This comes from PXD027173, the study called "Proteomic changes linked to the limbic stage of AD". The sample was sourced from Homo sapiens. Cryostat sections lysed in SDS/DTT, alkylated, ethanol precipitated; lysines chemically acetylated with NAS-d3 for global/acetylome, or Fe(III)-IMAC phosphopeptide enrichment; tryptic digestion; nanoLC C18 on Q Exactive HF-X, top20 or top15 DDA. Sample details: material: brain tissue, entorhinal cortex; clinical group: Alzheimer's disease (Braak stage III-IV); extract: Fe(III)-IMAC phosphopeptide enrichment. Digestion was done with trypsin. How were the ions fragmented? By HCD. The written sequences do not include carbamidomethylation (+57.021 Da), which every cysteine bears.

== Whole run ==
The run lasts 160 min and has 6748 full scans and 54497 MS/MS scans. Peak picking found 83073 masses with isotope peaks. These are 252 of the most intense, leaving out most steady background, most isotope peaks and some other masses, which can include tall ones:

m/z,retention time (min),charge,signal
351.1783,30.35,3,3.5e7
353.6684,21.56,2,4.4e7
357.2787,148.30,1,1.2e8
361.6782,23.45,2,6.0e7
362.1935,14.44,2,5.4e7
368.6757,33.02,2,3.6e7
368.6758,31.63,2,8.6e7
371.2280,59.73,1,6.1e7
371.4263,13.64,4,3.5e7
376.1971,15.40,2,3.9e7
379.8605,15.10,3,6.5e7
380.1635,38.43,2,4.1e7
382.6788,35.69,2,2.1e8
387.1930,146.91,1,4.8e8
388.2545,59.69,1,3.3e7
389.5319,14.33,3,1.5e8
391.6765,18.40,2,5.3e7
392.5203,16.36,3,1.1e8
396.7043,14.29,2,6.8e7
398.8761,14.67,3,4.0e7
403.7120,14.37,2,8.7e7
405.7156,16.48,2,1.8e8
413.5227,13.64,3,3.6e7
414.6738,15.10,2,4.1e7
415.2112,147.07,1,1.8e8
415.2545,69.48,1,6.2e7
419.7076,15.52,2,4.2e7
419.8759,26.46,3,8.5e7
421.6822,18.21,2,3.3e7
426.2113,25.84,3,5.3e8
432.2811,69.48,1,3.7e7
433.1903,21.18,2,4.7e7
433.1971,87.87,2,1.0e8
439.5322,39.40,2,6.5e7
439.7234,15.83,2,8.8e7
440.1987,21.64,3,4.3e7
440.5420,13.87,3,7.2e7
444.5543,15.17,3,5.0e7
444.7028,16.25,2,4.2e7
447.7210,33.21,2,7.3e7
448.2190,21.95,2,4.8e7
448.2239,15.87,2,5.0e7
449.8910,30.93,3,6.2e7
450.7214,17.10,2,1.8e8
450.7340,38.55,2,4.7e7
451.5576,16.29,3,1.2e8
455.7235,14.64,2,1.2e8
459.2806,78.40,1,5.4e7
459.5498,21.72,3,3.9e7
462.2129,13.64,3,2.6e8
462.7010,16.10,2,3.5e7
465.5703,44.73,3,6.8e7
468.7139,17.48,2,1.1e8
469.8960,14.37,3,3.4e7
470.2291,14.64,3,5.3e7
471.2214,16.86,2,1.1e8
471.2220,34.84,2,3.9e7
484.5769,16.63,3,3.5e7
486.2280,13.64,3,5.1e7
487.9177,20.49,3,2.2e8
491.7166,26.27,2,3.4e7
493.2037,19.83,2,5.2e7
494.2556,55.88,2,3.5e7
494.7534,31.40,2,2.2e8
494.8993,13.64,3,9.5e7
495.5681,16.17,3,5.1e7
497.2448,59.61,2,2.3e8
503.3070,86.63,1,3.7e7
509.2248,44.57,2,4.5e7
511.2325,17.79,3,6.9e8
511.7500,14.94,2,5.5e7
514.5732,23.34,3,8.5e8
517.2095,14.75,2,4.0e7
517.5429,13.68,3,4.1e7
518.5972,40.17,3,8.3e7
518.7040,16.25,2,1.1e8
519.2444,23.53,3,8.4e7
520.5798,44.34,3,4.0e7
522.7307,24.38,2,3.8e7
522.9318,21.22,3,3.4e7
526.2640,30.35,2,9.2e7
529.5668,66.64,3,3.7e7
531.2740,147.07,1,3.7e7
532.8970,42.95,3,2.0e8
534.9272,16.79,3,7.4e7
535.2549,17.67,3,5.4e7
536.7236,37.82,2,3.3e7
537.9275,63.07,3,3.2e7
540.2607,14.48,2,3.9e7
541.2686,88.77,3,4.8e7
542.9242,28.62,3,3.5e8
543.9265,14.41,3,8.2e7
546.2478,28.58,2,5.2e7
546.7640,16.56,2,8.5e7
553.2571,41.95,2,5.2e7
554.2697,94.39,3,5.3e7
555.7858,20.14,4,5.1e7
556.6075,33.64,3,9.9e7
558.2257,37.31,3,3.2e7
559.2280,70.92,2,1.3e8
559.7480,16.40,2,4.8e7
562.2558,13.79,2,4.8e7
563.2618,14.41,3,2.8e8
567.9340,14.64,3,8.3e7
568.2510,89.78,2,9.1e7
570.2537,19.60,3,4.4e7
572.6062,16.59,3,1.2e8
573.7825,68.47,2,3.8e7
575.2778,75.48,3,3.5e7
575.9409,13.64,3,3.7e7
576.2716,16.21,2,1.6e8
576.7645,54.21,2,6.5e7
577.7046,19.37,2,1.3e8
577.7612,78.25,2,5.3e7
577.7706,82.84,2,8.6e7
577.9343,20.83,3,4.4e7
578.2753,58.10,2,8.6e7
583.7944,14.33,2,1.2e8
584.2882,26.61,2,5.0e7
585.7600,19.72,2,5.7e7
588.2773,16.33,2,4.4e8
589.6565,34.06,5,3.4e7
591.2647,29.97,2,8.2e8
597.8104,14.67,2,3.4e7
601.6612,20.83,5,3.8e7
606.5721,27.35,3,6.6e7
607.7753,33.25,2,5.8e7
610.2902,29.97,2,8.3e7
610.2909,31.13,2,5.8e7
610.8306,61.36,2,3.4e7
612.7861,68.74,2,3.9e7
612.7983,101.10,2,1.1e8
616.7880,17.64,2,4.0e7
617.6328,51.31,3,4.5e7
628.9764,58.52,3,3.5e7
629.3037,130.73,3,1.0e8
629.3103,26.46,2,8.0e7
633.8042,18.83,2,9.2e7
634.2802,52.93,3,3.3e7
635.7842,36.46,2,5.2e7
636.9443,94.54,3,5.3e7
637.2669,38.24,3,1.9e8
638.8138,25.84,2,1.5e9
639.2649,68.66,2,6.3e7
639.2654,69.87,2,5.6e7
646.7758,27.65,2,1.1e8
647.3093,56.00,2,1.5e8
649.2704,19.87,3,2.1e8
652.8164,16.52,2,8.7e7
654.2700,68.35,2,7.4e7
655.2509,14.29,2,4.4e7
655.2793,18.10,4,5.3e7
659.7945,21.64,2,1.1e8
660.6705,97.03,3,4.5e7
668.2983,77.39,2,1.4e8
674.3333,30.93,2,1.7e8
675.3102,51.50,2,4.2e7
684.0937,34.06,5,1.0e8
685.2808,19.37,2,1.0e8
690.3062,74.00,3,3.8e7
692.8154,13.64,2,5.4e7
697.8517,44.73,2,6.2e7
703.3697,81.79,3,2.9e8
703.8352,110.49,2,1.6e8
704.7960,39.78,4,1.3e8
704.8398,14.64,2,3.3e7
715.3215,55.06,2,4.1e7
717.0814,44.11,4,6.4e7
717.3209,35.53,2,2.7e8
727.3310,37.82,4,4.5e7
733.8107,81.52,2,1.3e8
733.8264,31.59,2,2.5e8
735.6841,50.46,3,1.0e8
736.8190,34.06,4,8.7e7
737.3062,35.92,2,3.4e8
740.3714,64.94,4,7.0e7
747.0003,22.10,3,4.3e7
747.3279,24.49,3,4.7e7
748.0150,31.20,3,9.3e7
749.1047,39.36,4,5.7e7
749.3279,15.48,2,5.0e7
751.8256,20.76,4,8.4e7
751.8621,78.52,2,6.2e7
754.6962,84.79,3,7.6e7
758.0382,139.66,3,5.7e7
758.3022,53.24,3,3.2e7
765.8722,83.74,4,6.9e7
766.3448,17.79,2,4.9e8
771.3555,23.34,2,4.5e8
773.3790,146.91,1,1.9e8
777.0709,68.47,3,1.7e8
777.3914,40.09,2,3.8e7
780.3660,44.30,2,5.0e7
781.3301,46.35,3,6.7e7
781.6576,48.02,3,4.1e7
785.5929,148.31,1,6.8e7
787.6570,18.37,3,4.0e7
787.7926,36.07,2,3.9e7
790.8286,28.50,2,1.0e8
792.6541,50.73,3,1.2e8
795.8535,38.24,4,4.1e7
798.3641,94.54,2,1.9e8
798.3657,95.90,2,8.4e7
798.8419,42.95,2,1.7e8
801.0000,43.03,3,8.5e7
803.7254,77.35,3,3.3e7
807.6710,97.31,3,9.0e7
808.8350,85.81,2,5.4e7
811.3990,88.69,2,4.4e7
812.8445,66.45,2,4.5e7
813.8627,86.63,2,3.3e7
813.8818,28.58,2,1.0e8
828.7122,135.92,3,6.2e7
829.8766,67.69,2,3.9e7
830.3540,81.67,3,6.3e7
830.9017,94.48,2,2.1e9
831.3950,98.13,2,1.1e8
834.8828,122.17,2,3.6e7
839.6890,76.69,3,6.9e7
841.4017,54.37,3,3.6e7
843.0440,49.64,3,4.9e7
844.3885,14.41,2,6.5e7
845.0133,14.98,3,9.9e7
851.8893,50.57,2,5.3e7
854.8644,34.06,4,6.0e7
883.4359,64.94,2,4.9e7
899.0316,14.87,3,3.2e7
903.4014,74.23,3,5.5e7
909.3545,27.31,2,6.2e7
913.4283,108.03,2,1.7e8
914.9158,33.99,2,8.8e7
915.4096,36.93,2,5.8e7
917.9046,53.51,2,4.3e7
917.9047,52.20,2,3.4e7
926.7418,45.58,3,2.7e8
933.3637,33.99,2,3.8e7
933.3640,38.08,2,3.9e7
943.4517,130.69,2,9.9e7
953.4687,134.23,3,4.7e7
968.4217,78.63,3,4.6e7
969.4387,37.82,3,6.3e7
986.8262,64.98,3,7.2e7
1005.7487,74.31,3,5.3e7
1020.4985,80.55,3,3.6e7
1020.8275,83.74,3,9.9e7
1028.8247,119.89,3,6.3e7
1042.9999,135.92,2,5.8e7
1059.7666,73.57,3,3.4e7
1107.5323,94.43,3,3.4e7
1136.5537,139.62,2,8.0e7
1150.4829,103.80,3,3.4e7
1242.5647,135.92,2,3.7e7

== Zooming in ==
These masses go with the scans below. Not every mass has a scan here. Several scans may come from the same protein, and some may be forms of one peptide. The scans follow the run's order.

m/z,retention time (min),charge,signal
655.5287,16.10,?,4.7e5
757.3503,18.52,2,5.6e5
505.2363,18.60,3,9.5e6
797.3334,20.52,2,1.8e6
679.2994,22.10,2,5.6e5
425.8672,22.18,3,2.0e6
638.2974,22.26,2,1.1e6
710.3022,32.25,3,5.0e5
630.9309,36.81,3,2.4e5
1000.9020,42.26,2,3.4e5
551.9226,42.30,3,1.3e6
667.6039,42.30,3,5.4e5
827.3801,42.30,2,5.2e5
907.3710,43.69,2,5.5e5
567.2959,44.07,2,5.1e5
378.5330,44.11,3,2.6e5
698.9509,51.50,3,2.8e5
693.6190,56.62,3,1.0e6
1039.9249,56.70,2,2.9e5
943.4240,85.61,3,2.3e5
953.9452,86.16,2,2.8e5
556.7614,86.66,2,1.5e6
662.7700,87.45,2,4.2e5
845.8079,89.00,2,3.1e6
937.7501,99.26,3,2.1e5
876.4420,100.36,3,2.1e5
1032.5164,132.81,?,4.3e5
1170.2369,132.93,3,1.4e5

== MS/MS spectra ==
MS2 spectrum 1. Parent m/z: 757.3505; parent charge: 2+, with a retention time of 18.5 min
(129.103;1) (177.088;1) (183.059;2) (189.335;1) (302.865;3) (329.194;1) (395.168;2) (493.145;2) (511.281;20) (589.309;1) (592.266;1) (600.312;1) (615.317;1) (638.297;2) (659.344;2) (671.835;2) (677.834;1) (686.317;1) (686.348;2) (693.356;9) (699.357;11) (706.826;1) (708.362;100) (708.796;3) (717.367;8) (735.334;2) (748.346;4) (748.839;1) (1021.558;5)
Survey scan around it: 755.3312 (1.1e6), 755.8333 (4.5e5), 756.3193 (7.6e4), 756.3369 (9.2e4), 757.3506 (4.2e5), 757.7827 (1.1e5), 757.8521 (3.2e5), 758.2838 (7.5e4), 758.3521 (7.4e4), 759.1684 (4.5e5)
Fragment assignments: parent-H3PO4^2 (708.362), y10^2 (511.281), y10 (1021.558), parent-H2O^2 (748.346), b4 (493.145), b4-H3PO4 (395.168), y12^2 (638.297), y13^2 (706.826), y12-H3PO4^2 (589.309), y6 (600.312), parent-NH3^2 (748.839), y3 (329.194)
Best hit: THSS(ph)PPRAPSSPGR
How sure: 0.85
Runners-up: THS(ph)SPPRAPSSPGR 0.05

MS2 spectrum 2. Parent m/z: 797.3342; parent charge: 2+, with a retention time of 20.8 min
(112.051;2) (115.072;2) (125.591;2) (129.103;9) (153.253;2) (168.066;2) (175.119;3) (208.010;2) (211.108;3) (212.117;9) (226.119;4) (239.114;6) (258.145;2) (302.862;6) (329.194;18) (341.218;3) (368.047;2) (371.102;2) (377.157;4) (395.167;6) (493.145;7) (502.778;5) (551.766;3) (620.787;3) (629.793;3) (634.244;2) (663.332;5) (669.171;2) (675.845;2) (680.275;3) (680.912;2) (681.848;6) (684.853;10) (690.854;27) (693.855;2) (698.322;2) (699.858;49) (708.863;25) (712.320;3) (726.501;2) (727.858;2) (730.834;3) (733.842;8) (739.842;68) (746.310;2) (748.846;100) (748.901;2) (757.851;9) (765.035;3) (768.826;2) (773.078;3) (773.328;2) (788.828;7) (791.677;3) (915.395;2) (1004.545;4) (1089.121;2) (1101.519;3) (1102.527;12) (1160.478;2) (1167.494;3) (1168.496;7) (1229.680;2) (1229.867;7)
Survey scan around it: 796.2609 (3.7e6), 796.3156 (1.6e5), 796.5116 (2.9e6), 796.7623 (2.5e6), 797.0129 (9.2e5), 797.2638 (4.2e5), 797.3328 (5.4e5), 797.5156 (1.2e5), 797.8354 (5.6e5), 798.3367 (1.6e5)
Fragment assignments: y3 (329.194), b4 (493.145), b2 (239.114), b4-H3PO4 (395.167), y10 (1101.519), y1 (175.119), y6 (680.275), b11-H3PO4 (1167.494)
Best hit: THSS(ph)PPRAPSS(ph)PGR
How sure: 0.45
Runners-up: THS(ph)SPPRAPSS(ph)PGR 0.25; T(ph)HSSPPRAPSS(ph)PGR 0.10

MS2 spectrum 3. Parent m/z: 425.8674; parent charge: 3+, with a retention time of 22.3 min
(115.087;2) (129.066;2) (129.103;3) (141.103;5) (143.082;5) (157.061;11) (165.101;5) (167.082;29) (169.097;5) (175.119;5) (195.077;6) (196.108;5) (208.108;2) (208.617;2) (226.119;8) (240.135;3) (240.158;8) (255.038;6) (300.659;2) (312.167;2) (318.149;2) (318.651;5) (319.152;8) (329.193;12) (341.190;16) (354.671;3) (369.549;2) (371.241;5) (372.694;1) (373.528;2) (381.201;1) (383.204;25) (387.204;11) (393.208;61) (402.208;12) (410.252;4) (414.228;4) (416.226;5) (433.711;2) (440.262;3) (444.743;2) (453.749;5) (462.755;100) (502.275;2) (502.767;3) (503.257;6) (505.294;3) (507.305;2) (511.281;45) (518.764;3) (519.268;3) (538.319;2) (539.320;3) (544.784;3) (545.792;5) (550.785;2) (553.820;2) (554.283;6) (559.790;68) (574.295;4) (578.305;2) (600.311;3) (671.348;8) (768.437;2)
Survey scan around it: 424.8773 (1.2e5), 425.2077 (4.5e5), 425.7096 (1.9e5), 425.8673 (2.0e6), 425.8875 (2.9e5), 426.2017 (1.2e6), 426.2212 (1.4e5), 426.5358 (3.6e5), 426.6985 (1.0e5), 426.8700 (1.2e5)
Compared with scan 1, this peptide measures about 238.11 Da lighter. Recurring here: scan 1's y3, y6 and y10^2. Moved by the same mass: that scan's b4 to 255.038 (b2 here).
Fragment assignments: y9^2 (462.755), parent-H3PO4^3 (393.208), y10^2 (511.281), y10^3 (341.190), y3 (329.193), b2-H3PO4 (157.061), y7 (671.348), y5 (503.257), b2 (255.038), y9-H2O^2 (453.749), y4 (416.226), y3^2 (165.101), internal-AP-CO (141.103), internal-AP (169.097), y1 (175.119), y11-H3PO4^2 (545.792), y8^2 (414.228), y6 (600.311), y10-NH3^2 (502.767), b6-H3PO4 (578.305), y6^2 (300.659), y4^2 (208.617), y3-NH3 (312.167), y10-H2O^2 (502.275)
Best hit: SS(ph)PPRAPSSPGR
How sure: 0.95
Runners-up: none in contention

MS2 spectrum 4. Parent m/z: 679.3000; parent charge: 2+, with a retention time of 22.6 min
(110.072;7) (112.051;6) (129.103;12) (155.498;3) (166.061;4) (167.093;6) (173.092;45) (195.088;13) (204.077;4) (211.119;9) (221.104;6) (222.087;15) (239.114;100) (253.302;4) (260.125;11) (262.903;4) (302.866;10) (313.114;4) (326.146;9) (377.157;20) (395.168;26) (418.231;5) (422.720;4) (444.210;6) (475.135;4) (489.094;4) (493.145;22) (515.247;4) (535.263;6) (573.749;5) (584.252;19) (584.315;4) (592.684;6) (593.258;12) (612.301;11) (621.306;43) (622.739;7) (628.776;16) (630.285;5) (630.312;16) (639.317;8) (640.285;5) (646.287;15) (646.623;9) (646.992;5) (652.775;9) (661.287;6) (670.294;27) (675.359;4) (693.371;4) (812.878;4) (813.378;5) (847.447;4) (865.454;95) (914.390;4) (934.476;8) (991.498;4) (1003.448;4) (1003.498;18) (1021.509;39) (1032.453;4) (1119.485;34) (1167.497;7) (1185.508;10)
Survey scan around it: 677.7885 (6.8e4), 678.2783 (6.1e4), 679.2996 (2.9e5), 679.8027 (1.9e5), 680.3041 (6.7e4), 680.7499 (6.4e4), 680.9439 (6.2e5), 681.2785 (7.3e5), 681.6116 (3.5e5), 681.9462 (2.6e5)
Relative to scan 1, the neutral mass is about 156.10 Da lighter. The peaks in common include that scan's b4. Shifted by that mass, divided by the ion's charge: scan 1's y3 to 173.092 (y2 here), y6 to 444.210 (y5 here), y10 to 865.454 (y9 here), y13^2 to 628.776 (y12^2 here).
Fragment assignments: b2 (239.114), y9 (865.454), y2 (173.092), y11-H3PO4 (1021.509), y11 (1119.485), parent-H2O^2 (670.294), b4-H3PO4 (395.168), b4 (493.145), b11-H2O^2 (584.252), parent-H3PO4^2 (630.312), y12^2 (628.776), b11^2 (593.258), y3 (260.125), b11 (1185.508), b3 (326.146), a2 (211.119), y10-H3PO4 (934.476), b11-H2O (1167.497), imm H (110.072), y5 (444.210), b2-H2O (221.104), b8 (914.390), y9-H2O (847.447), y10 (1032.453), y6 (515.247), b4-H2O (475.135)
Best hit: THSS(ph)PPRAPSSPG
How sure: 0.99
Runners-up: none in contention

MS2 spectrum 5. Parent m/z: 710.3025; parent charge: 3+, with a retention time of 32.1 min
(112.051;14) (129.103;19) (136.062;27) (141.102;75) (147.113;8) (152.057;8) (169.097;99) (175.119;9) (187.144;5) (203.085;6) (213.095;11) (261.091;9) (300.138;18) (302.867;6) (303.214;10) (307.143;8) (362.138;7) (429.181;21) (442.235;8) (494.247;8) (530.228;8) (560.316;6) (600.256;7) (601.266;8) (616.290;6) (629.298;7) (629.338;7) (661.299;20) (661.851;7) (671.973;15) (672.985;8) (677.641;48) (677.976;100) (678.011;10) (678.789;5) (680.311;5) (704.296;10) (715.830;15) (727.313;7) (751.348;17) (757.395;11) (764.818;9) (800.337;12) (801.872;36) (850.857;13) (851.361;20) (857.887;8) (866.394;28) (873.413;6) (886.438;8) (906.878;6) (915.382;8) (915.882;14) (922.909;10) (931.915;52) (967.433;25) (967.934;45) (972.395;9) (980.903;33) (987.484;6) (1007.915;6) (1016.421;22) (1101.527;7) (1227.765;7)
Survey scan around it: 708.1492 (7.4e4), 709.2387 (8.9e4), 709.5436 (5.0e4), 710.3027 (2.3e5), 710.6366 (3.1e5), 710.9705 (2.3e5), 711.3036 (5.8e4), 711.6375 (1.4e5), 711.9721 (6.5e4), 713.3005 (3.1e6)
Fragment assignments: parent-H3PO4^3 iso1 (677.976), b2 (169.097), a2 (141.102), y16-H3PO4^2 (931.915), parent-H3PO4^3 (677.641), y17-H3PO4^2 iso1 (967.934), y14-H3PO4^2 (801.872), y16^2 (980.903), y15-H3PO4^2 (866.394), y17-H3PO4^2 (967.433), y17^2 (1016.421), b4 (429.181), y14^2 iso1 (851.361), y1-H2O (129.103), b3 (300.138), y13-H3PO4^2 (751.348), y12-H3PO4^2 (715.830), y15^2 iso1 (915.882), y14^2 (850.857), y13^2 (800.337), y6-H3PO4 (757.395), y2 (303.214), parent-H2O^3 (704.296), y12^2 (764.818), internal-ME (261.091), y16-NH3^2 (972.395), y8-H3PO4^2 (494.247), y1 (147.113), b6 (601.266), y7-H3PO4 (886.438), y15^2 (915.382), b5 (530.228), y9-H3PO4 (1101.527), y9^2 (600.256), y5 (727.313), y5-H3PO4 (629.338), internal-MET (362.138), y4 (560.316), y17-NH3^2 (1007.915), internal-AM (203.085), y8-H3PO4 (987.484), y11-H3PO4^2 (680.311)
Best hit: PAMETAAEENTEQS(ph)QERK
How sure: 0.99
Runners-up: none in contention

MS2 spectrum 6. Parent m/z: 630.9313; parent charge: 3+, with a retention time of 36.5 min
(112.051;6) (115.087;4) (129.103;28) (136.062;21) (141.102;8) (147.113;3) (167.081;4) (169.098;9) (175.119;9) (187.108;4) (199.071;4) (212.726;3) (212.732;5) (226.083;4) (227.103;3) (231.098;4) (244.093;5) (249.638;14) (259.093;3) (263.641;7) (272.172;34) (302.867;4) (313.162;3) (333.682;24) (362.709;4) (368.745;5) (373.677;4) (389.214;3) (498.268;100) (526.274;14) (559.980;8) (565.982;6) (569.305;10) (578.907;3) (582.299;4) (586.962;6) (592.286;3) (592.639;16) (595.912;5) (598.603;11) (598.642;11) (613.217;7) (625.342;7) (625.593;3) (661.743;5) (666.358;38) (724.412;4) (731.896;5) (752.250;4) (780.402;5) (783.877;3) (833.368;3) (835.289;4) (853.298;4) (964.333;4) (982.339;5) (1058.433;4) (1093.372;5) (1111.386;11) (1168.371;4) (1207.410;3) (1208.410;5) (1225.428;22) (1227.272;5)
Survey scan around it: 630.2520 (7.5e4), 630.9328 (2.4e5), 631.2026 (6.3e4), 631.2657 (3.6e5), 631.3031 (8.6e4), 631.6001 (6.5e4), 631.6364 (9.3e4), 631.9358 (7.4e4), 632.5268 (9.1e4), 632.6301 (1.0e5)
Fragment assignments: y4 (498.268), y6 (666.358), y2 (272.172), y6^2 (333.682), b10 (1225.428), y4^2 (249.638), b9 (1111.386), y5 (569.305), internal-PA (169.098), y1 (175.119), internal-PA-CO (141.102), b10^2 (613.217), b10-NH3 (1208.410), b8 (982.339), internal-EN (244.093), y7 (780.402), b9-H2O (1093.372), b11^2 (661.743), b6 (752.250), internal-ET (231.098), internal-EN-H2O (226.083), b8-H2O (964.333), b7-H2O (835.289), b7 (853.298), b10-H2O (1207.410), b2-NH3 (227.103), internal-EE (259.093)
Best hit: DKDS(ph)PETEENPAPEPR
How sure: 0.98
Runners-up: none in contention

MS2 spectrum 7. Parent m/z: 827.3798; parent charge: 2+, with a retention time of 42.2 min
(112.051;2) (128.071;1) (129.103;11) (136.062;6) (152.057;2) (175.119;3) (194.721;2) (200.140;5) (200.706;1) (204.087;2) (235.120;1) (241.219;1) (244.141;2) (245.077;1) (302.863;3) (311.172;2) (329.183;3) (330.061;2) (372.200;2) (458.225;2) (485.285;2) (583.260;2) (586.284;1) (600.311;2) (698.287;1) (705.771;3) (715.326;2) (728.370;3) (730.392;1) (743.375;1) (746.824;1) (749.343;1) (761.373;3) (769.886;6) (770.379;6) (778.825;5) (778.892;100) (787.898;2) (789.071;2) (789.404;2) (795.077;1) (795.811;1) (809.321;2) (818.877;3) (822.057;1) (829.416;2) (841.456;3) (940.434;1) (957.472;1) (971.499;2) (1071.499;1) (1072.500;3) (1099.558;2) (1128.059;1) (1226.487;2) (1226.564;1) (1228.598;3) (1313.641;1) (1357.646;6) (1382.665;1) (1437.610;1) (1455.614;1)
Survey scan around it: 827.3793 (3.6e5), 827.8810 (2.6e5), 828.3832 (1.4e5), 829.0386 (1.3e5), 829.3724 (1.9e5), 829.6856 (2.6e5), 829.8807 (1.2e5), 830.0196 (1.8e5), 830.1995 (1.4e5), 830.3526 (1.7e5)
Fragment assignments: b2 (200.140), y1 (175.119), y6-H3PO4 (728.370), y7-H3PO4 (841.456), b3 (329.183), y4-H3PO4 (485.285), y3-H3PO4 (372.200), b3-H2O (311.172), y6-NH3 (809.321), b4 (458.225), y5-H3PO4 (600.311), y4 (583.260), b6 (715.326), y2-H3PO4 (244.141), b9 (1071.499), y5 (698.287), b5 (586.284)
Best hit: AKEEQELQDIQS(ph)R
How sure: 0.99
Runners-up: none in contention

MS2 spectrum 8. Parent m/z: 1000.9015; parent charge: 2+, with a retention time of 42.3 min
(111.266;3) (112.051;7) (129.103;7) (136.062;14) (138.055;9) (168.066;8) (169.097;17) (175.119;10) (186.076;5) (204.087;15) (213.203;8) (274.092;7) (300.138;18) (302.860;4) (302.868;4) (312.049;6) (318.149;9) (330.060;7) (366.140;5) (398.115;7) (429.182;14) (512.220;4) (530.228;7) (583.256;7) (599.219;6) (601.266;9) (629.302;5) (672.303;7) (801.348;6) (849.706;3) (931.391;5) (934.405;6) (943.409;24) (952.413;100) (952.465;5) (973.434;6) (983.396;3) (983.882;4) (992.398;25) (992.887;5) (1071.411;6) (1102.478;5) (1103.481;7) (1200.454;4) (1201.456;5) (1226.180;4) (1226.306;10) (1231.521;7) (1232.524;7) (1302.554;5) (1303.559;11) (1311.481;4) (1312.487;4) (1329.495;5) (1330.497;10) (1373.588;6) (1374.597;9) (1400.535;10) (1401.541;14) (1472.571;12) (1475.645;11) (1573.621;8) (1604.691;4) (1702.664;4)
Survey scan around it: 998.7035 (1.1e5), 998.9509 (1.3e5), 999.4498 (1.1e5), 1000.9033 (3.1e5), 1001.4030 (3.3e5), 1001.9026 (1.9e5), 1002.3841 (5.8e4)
Relative to scan 5, this peptide measures about 128.10 Da lighter. Shared peaks include scan 5's b2, b3, b4, b5 and b6. Shifted by that mass: that scan's y2 to 175.119 (y1 here), y5 to 599.219 (y4 here).
Fragment assignments: b3 (300.138), b2 (169.097), y11 iso1 (1401.541), b4 (429.182), y1 (175.119), y11 (1400.535), b6 (601.266), y12-H3PO4 iso1 (1374.597), b5 (530.228), b7 (672.303), y10-H3PO4 iso1 (1232.524), y10-H3PO4 (1231.521), b6-H2O (583.256), y8-H3PO4 (973.434), y4 (599.219), y8 (1071.411), y12-H3PO4 (1373.588), b8 (801.348), y11-H3PO4 (1302.554), y10 (1329.495), y9-H3PO4 (1102.478), y9 iso1 (1201.456), y5-H3PO4 (629.302), y10-H2O iso1 (1312.487), y10-H2O (1311.481), y9 (1200.454), b5-H2O (512.220)
Best hit: PAMETAAEENTEQS(ph)QER
How sure: 0.98
Runners-up: none in contention

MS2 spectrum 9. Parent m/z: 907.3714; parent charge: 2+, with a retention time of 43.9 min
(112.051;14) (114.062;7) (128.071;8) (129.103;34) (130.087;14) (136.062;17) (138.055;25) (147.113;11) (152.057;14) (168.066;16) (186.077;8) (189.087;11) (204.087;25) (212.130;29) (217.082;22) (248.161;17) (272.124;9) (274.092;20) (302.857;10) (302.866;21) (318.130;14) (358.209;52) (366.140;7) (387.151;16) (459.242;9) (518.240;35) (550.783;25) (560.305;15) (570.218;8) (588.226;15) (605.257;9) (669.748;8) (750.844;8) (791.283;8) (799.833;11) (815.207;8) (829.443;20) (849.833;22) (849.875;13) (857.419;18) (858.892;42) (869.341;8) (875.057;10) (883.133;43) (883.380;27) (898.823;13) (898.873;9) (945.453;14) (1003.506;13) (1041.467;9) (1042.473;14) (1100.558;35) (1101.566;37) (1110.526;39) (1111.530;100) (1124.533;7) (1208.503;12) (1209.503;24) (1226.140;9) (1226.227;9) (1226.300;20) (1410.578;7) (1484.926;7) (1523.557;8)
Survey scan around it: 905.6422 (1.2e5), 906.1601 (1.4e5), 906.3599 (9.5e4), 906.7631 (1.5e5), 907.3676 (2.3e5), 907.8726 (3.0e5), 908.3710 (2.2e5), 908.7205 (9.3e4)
Fragment assignments: y3 (358.209), y10-H3PO4 (1110.526), y4 (518.240), y1-H2O (129.103), b2 (217.082), y7 (857.419), b4-H2O (387.151), b6-H2O (588.226), b3 (318.130), y1-NH3 (130.087), y10 (1208.503), y1 (147.113), a2 (189.087)
Best hit: SETSSNPSS(ph)PEICPNK
How sure: 0.75
Runners-up: SETSSNPS(ph)SPEICPNK 0.15

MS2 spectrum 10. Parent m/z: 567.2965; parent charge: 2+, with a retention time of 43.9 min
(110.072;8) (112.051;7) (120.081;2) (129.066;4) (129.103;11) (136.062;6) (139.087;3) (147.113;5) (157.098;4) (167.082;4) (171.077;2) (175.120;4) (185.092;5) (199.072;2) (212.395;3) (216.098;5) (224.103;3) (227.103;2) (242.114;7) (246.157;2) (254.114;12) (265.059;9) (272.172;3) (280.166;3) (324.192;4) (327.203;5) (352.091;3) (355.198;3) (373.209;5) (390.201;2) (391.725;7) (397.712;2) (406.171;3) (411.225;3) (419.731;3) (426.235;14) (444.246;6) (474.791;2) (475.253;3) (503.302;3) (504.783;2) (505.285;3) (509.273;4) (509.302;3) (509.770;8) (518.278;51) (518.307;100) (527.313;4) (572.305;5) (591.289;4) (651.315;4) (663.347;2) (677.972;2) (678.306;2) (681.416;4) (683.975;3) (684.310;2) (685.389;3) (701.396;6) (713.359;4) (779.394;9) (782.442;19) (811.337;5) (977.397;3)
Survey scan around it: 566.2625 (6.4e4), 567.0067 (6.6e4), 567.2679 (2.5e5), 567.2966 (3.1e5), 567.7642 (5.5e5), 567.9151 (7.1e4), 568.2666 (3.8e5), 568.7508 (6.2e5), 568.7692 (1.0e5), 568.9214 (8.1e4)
Fragment assignments: parent-H3PO4^2 (518.307), y6 (779.394), b3 (242.114), a4 (327.203), b2 (185.092), y6-H3PO4 (681.416), y1 (175.120), a2 (157.098), b2-H2O (167.082), y8^2 (475.253), b3-H2O (224.103), b4 (355.198), y2 (246.157), y6^2 (390.201), y9-H3PO4^2 (474.791)
Best hit: SPGLPIRS(ph)AR
How sure: 0.99
Runners-up: none in contention

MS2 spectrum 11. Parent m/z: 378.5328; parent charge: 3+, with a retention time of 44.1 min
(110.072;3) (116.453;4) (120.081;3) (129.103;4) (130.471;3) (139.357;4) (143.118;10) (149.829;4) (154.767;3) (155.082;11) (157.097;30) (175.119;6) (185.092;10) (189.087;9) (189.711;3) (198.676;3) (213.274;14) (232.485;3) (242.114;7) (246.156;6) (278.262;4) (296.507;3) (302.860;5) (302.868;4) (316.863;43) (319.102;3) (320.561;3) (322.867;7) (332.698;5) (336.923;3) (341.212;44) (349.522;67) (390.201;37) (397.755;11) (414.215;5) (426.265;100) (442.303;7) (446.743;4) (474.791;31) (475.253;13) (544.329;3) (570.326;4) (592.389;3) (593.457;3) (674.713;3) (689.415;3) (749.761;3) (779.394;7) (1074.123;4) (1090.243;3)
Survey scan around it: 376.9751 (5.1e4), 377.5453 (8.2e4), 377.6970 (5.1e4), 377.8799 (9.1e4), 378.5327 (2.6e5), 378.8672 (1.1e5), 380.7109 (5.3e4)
The same neutral mass as scan 10, at another charge and at about the same time. The peaks in common include scan 10's b2, b3, y1, y2, y6, y6^2 and y8^2.
Fragment assignments: y8-H3PO4^2 (426.265), y9^3 (349.522), y6-H3PO4^2 (341.212), y6^2 (390.201), y9-H3PO4^2 (474.791), a2 (157.097), y8^2 (475.253), y7-H3PO4^2 (397.755), internal-PG (155.082), b2 (185.092), b3 (242.114), y6 (779.394), y2 (246.156), y1 (175.119), y7^2 (446.743)
Best hit: SPGLPIRS(ph)AR
How sure: 0.99
Runners-up: none in contention

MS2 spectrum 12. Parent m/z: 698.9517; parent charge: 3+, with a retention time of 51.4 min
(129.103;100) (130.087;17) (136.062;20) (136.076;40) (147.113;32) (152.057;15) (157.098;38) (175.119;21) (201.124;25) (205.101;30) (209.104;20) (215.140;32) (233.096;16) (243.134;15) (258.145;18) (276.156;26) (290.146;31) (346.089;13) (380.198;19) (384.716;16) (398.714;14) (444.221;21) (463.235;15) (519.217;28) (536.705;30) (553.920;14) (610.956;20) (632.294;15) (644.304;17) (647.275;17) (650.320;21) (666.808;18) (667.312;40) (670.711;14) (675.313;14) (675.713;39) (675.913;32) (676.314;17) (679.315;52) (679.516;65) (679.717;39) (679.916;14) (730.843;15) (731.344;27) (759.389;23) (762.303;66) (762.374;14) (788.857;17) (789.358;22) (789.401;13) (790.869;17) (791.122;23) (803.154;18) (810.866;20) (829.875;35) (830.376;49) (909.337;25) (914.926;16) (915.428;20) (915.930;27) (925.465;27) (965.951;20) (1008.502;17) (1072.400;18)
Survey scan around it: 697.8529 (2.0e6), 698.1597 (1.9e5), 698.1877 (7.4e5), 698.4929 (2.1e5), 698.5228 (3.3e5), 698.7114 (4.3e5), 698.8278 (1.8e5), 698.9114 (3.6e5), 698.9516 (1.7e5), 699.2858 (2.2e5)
Fragment assignments: y6 (762.303), imm Y (136.076), a2 (215.140), y2 (290.146), y8^2 (536.705), y4 (519.217), b8-H3PO4 (925.465), y7 (909.337), y1 (175.119), y8 (1072.400), y5 (647.275), b2 (243.134), b8-H3PO4^2 (463.235), b7-H3PO4^2 (398.714)
Best hit: LEKQN(deam)S(ph)LEYM(ox)DQNDDR
How sure: 0.70
Runners-up: LEKQ(deam)NS(ph)LEYM(ox)DQNDDR 0.20

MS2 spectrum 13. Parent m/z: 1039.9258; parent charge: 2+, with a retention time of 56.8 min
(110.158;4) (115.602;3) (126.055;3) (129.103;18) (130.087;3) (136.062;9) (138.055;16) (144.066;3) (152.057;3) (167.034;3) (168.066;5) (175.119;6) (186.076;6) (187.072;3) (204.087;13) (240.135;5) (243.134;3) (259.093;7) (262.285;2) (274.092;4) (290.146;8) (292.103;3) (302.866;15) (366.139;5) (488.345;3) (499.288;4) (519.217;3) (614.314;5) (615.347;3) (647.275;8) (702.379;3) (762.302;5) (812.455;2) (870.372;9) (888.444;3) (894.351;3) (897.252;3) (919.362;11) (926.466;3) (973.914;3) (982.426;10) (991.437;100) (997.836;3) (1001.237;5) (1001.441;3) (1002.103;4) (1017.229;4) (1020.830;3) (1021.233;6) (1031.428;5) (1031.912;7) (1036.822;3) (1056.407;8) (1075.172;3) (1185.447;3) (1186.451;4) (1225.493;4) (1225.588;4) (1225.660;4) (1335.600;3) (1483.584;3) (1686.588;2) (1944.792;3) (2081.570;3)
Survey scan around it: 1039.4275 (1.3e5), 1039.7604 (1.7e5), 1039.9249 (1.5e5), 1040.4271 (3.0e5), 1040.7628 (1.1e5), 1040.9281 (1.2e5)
Fragment assignments: y2 (290.146), y5 (647.275), y8 (1056.407), y1 (175.119), y6 (762.302), b5 (614.314), b4 (499.288), y9 iso1 (1186.451), y9 (1185.447), b2 (243.134), y4 (519.217)
Best hit: LEKQN(deam)S(ph)LEYMDQNDDR
How sure: 0.90
Runners-up: none in contention

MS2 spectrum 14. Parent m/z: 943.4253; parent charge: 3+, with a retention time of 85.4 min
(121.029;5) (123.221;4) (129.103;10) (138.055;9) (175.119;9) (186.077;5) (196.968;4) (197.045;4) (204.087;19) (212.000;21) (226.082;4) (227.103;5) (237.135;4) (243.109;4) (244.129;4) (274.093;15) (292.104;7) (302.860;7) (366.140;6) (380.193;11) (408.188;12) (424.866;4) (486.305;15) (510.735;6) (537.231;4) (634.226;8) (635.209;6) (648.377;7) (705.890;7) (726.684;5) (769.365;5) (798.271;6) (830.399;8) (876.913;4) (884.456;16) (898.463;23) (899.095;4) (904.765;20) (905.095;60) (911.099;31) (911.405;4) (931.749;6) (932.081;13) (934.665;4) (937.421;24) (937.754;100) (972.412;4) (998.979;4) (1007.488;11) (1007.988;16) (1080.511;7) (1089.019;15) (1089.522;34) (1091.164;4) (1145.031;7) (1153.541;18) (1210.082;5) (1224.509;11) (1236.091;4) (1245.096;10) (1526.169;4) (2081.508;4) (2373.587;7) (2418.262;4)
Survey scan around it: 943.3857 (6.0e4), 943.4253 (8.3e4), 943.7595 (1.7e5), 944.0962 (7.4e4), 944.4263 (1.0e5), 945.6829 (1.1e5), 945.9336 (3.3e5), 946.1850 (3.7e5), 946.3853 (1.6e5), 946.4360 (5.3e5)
Fragment assignments: parent-NH3^3 (937.754), y18^2 iso1 (1089.522), parent-H2O^3 (937.421), y8 (898.463), y19^2 (1153.541), y17^2 iso1 (1007.988), y15^2 (884.456), y4 (486.305), y18^2 (1089.019), y17^2 (1007.488), y1 (175.119), b5-H2O (634.226), y12^2 (705.890), y11^2 (648.377), y18-NH3^2 (1080.511), y19-NH3^2 (1145.031), b6-NH3 (798.271), b5-NH3 (635.209), internal-PE (227.103), y20^2 (1210.082), b2-NH3 (226.082), y17-NH3^2 (998.979), b2 (243.109)
Best hit: QNS(ph)LEYMDQNDDRLKPEADTLPR
How sure: 0.99
Runners-up: none in contention

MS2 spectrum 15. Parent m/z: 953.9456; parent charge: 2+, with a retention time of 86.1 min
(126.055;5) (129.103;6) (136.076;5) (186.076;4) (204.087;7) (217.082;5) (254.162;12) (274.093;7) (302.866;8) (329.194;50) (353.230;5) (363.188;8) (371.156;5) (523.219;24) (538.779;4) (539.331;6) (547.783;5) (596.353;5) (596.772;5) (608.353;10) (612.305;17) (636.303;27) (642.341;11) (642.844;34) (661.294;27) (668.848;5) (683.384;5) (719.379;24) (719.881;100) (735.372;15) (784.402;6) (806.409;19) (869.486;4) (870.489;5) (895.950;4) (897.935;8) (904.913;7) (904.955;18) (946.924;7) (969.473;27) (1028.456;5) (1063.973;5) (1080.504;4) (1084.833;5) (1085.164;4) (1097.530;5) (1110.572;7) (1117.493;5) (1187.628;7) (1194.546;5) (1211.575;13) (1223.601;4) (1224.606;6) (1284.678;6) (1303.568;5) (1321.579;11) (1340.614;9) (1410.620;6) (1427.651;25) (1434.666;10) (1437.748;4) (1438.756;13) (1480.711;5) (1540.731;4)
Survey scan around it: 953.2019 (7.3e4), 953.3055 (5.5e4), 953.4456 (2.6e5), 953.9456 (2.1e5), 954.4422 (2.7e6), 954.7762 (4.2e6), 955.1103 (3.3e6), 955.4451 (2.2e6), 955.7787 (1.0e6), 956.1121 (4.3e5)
Fragment assignments: y15^2 iso1 (719.881), y3 (329.194), y13^2 iso1 (642.844), y15^2 (719.379), y15 iso1 (1438.756), y13^2 (642.341), y6 (596.353), imm Y (136.076), y9 iso1 (870.489), y7 (683.384), b4-H3PO4 (371.156), y9 (869.486), y15 (1437.748)
Best hit: S(ph)ATEPGPPGYSVSPAVPGR via the M+1 peak
How sure: 0.75
Runners-up: SAT(ph)EPGPPGYSVSPAVPGR via the M+1 peak 0.15

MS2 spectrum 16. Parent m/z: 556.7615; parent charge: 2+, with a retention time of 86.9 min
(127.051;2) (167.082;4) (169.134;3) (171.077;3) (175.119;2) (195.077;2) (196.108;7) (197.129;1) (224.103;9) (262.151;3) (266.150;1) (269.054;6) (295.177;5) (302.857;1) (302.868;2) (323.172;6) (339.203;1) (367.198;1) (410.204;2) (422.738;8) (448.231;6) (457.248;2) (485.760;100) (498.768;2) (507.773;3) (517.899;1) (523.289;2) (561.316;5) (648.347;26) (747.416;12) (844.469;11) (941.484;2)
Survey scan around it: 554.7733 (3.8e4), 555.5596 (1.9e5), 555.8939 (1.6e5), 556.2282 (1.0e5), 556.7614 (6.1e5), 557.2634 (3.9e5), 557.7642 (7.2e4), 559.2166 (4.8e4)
Fragment assignments: y5 (648.347), y6 (747.416), y7 (844.469), y7^2 (422.738), y3 (448.231), b2 (269.054), y4 (561.316), b2-H3PO4 (171.077), y2 (262.151), parent-H3PO4^2 (507.773), y8-H3PO4^2 (457.248), y1 (175.119), b4-H3PO4 (367.198)
Best hit: TS(ph)PVSLWSR
How sure: 0.98
Runners-up: none in contention

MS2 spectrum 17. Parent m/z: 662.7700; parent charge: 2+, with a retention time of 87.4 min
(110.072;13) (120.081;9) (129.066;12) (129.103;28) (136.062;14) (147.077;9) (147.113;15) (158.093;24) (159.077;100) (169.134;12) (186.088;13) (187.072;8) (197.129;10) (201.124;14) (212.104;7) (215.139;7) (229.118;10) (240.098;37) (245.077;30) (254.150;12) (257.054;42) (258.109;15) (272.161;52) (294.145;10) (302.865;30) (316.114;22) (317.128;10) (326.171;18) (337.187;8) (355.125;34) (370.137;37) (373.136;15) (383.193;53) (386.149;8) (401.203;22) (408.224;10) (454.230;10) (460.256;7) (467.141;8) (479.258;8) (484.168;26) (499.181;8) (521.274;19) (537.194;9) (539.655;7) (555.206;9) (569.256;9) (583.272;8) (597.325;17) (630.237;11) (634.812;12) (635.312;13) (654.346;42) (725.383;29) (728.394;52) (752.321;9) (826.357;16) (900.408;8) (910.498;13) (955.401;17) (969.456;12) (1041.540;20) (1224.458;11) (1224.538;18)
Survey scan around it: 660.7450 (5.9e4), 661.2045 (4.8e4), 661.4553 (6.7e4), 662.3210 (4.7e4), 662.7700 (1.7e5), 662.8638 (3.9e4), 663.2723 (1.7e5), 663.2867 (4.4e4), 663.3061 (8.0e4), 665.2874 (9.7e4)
Fragment assignments: y2-H3PO4 (159.077), internal-GPVE (383.193), y3-H3PO4 (272.161), y2 (257.054), y7-H3PO4 (654.346), b2-H2O (240.098), y3 (370.137), b3-H2O (355.125), internal-DE (245.077), y8-H3PO4 (725.383), b4-H2O (484.168), y4-H3PO4 (401.203), internal-DEA (316.114), internal-PVE (326.171), b9 (955.401), y6-H3PO4 (597.325), b8 (826.357), b2 (258.109), b3 (373.136), internal-VE-CO (201.124), internal-GPV (254.150), internal-PV-CO (169.134), y10-H3PO4 (969.456), internal-AG (129.066), b6 (630.237), internal-PV (197.129), internal-VE (229.118), y7 (752.321), b5-H2O (555.206), y4 (499.181)
Best hit: EQDEAGPVEIS(ph)A
How sure: 0.99
Runners-up: none in contention

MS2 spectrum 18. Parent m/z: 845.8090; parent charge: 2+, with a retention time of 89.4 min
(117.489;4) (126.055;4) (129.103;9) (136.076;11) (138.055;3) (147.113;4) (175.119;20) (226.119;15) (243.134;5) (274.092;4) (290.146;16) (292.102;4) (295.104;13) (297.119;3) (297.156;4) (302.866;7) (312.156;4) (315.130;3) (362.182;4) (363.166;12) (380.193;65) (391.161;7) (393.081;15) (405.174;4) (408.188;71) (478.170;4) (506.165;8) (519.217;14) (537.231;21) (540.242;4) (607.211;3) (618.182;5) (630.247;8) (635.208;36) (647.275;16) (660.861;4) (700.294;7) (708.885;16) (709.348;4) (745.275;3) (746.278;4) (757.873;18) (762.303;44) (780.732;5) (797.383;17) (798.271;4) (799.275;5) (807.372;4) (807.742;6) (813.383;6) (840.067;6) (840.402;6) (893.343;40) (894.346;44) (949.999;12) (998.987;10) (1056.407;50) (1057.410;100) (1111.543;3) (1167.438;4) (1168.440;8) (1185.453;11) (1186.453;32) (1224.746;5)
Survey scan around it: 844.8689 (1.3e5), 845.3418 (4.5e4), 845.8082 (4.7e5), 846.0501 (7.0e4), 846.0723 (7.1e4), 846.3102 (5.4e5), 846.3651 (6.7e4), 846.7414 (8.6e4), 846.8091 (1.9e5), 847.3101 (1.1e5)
Against scan 13, this peptide measures about 388.23 Da lighter. Recurring here: scan 13's y1, y2, y4, y5, y6, y8 and y9.
Fragment assignments: b4-H3PO4 (408.188), y8 (1056.407), y7 iso1 (894.346), y6 (762.303), y7 (893.343), b5 (635.208), b5-H3PO4 (537.231), y1 (175.119), y2 (290.146), y5 (647.275), b3 (393.081), y4 (519.217), b3-H3PO4 (295.104), imm Y (136.076), y9 (1185.453), b4 (506.165), y5-NH3 (630.247), b6-H3PO4 (700.294), b5-NH3 (618.182), internal-LE (243.134), y9-H2O (1167.438), y3 (405.174), b6 (798.271), a4 (478.170), a5 (607.211), y6-NH3 (745.275)
Best hit: (pyro)-QNS(ph)LEYMDQNDDR
How sure: 0.99
Runners-up: none in contention

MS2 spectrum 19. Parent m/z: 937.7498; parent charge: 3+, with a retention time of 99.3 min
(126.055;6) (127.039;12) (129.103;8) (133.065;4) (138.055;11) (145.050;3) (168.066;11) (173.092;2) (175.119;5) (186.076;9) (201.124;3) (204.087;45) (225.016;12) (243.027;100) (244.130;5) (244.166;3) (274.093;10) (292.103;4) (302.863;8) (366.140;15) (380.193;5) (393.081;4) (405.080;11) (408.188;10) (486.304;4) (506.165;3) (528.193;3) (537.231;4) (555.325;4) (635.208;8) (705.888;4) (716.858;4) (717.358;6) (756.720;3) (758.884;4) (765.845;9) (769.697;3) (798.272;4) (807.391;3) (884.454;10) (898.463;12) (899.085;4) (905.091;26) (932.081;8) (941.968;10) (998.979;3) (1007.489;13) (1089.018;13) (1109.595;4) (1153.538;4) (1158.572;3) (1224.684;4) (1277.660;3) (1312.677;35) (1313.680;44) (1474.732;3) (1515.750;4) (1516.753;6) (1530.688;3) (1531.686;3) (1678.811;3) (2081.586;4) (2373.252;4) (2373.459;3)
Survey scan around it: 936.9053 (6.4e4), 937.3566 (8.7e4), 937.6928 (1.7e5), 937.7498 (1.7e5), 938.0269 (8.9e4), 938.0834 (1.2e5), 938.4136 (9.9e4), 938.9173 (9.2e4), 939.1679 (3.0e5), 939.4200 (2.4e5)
Against scan 14, the neutral mass is about 17.03 Da lighter. The peaks in common include scan 14's y1, y4, y8, y12^2, y15^2, y17^2, y18^2 and y19^2.
Fragment assignments: parent-H3PO4^3 (905.091), y17^2 (1007.489), y18^2 (1089.018), y8 (898.463), y16^2 (941.968), y15^2 (884.454), b4-H3PO4 (408.188), parent-NH3^3 (932.081), b5 (635.208), y1 (175.119), y12^2 (705.888), y4 (486.304), b3 (393.081), b6 (798.272), y19^2 (1153.538), b5-H3PO4 (537.231), y17-NH3^2 (998.979), b4 (506.165)
Best hit: (pyro)-QNS(ph)LEYMDQNDDRLKPEADTLPR
How sure: 0.90
Runners-up: none in contention

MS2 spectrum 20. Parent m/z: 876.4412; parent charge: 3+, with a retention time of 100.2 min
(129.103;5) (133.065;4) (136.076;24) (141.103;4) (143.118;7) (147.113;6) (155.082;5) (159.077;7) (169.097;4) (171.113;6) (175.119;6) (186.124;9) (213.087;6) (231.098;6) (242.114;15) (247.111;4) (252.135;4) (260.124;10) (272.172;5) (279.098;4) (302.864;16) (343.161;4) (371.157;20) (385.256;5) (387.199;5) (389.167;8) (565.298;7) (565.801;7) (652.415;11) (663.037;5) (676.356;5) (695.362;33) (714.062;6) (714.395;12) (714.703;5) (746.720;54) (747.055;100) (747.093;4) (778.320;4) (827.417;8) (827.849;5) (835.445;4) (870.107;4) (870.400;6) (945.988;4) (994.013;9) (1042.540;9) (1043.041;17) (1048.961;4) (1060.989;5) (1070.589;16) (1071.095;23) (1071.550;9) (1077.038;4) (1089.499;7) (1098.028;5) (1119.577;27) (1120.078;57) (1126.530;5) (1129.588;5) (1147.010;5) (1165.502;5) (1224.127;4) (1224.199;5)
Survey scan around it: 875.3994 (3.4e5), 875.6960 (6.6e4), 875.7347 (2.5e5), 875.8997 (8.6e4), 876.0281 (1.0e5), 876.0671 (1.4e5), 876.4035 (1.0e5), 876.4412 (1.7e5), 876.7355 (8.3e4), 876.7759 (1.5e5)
Fragment assignments: y22^2 iso1 (1120.078), y22^2 (1119.577), imm Y (136.076), y22-H3PO4^2 iso1 (1071.095), b4-H2O (371.157), y20^2 iso1 (1043.041), y22-H3PO4^2 (1070.589), b3-H2O (242.114), y6 (652.415), b3 (260.124), y20^2 (1042.540), y19^2 (994.013), b4 (389.167), b2 (159.077), y10^2 iso1 (565.801), y10^2 (565.298), y1 (175.119), y10 (1129.588), y3 (385.256), internal-PGP (252.135), y16^2 (835.445), parent-H2O^3 (870.107)
Best hit: SATEPGPPGYSVSPAVPGRS(ph)PGLPIR via the M+1 peak
How sure: 0.90
Runners-up: none in contention

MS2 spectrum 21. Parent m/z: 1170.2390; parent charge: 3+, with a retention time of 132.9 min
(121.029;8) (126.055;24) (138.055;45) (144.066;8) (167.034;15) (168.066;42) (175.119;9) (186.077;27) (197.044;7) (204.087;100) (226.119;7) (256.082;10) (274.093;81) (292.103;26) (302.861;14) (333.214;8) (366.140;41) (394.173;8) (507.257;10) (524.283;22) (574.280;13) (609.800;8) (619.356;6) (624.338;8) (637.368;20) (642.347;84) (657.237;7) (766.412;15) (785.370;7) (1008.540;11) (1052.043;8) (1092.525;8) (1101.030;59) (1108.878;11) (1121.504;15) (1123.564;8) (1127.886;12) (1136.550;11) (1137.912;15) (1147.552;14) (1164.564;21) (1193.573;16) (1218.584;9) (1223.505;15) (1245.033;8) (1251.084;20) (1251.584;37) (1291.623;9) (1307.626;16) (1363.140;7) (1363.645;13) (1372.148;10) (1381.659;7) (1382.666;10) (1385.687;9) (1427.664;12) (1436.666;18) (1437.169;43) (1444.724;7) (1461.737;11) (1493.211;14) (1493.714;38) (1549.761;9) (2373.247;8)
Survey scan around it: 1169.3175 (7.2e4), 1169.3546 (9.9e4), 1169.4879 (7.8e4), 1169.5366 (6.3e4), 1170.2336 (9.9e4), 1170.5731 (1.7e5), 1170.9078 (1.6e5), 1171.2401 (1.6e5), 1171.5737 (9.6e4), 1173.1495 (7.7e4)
Fragment assignments: y6 (642.347), y21^2 (1101.030), y27^2 iso1 (1437.169), y28^2 iso1 (1493.714), y24^2 iso1 (1251.584), b6 (524.283), parent-NH3^3 (1164.564), b7 (637.368), y24^2 (1251.084), y27^2 (1436.666), y23^2 (1193.573), y25^2 (1307.626), b8 (766.412), y28^2 (1493.211), y10 (1147.552), y26-NH3^2 (1363.645), y10^2 (574.280), y27-H2O^2 (1427.664), y22^2 (1136.550), b10 (1008.540), y26^2 (1372.148), b6-NH3 (507.257), b13-NH3 (1291.623), b16 (1549.761), y11 (1218.584), y21-NH3^2 (1092.525), y3 (333.214), b5-NH3 (394.173), y21-H3PO4^2 (1052.043), y11^2 (609.800), b11 (1123.564), y6-H2O (624.338), internal-PQ (226.119), y26-H2O^2 (1363.140), b7-H2O (619.356)
Best hit: GAGPQLLEELDNAPGSDAAELELAPART(ph)PPDSVK
How sure: 0.90
Runners-up: none in contention

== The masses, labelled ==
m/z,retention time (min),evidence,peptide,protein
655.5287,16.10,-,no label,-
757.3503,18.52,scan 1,THSS(ph)PPRAPSSPGR (site uncertain),HEPACAM
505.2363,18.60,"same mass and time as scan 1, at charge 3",THSS(ph)PPRAPSSPGR (site uncertain),HEPACAM
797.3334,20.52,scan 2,THSS(ph)PPRAPSS(ph)PGR (only a guess),"HEPACAM, if the peptide is right"
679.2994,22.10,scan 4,THSS(ph)PPRAPSSPG,HEPACAM
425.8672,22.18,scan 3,SS(ph)PPRAPSSPGR,HEPACAM
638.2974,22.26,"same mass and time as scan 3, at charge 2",SS(ph)PPRAPSSPGR,HEPACAM
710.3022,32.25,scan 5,PAMETAAEENTEQS(ph)QERK,GPM6B (or a close relative)
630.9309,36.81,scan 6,DKDS(ph)PETEENPAPEPR,HEPACAM
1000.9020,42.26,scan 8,PAMETAAEENTEQS(ph)QER,GPM6B (or a close relative)
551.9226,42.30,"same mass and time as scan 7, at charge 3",AKEEQELQDIQS(ph)R,GPM6B
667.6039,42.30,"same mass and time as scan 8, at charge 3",PAMETAAEENTEQS(ph)QER,GPM6B (or a close relative)
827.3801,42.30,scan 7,AKEEQELQDIQS(ph)R,GPM6B
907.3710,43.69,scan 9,SETSSNPSS(ph)PEICPNK (site uncertain),RAP1GAP2
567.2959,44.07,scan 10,SPGLPIRS(ph)AR,HEPACAM
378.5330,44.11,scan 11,SPGLPIRS(ph)AR,HEPACAM
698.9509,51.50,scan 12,LEKQN(deam)S(ph)LEYM(ox)DQNDDR (uncertain),HEPACAM
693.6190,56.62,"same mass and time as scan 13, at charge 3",LEKQN(deam)S(ph)LEYMDQNDDR,HEPACAM
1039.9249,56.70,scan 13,LEKQN(deam)S(ph)LEYMDQNDDR,HEPACAM
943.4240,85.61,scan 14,QNS(ph)LEYMDQNDDRLKPEADTLPR,HEPACAM
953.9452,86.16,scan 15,S(ph)ATEPGPPGYSVSPAVPGR via the M+1 peak (site uncertain),HEPACAM
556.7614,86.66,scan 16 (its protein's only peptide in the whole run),TS(ph)PVSLWSR,SPTB (rests on one peptide)
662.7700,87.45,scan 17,EQDEAGPVEIS(ph)A,HEPACAM
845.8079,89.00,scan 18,(pyro)-QNS(ph)LEYMDQNDDR,HEPACAM
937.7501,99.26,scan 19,(pyro)-QNS(ph)LEYMDQNDDRLKPEADTLPR,HEPACAM
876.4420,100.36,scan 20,SATEPGPPGYSVSPAVPGRS(ph)PGLPIR via the M+1 peak,HEPACAM
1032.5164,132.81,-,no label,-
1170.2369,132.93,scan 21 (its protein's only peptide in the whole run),GAGPQLLEELDNAPGSDAAELELAPART(ph)PPDSVK,ZNHIT2 (rests on one peptide)

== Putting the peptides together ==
- Scans 1, 3, 4, 6, 10, 11, 12, 13, 14, 15, 17, 18, 19 and 20: 11 peptides of Hepatic and glial cell adhesion molecule (HEPACAM, Q14CZ8). These scans cover residues 273-298, 315-359, 374-387 and 405-416 of its 416 residues. Scan 2 may belong here too.
- Scans 5, 7 and 8: 3 peptides of Isoform 4 of Neuronal membrane glycoprotein M6-b (GPM6B, Q13491-4). These scans cover residues 3-20 and 307-319 of its 328 residues. 2 of the peptides could also come from a close relative.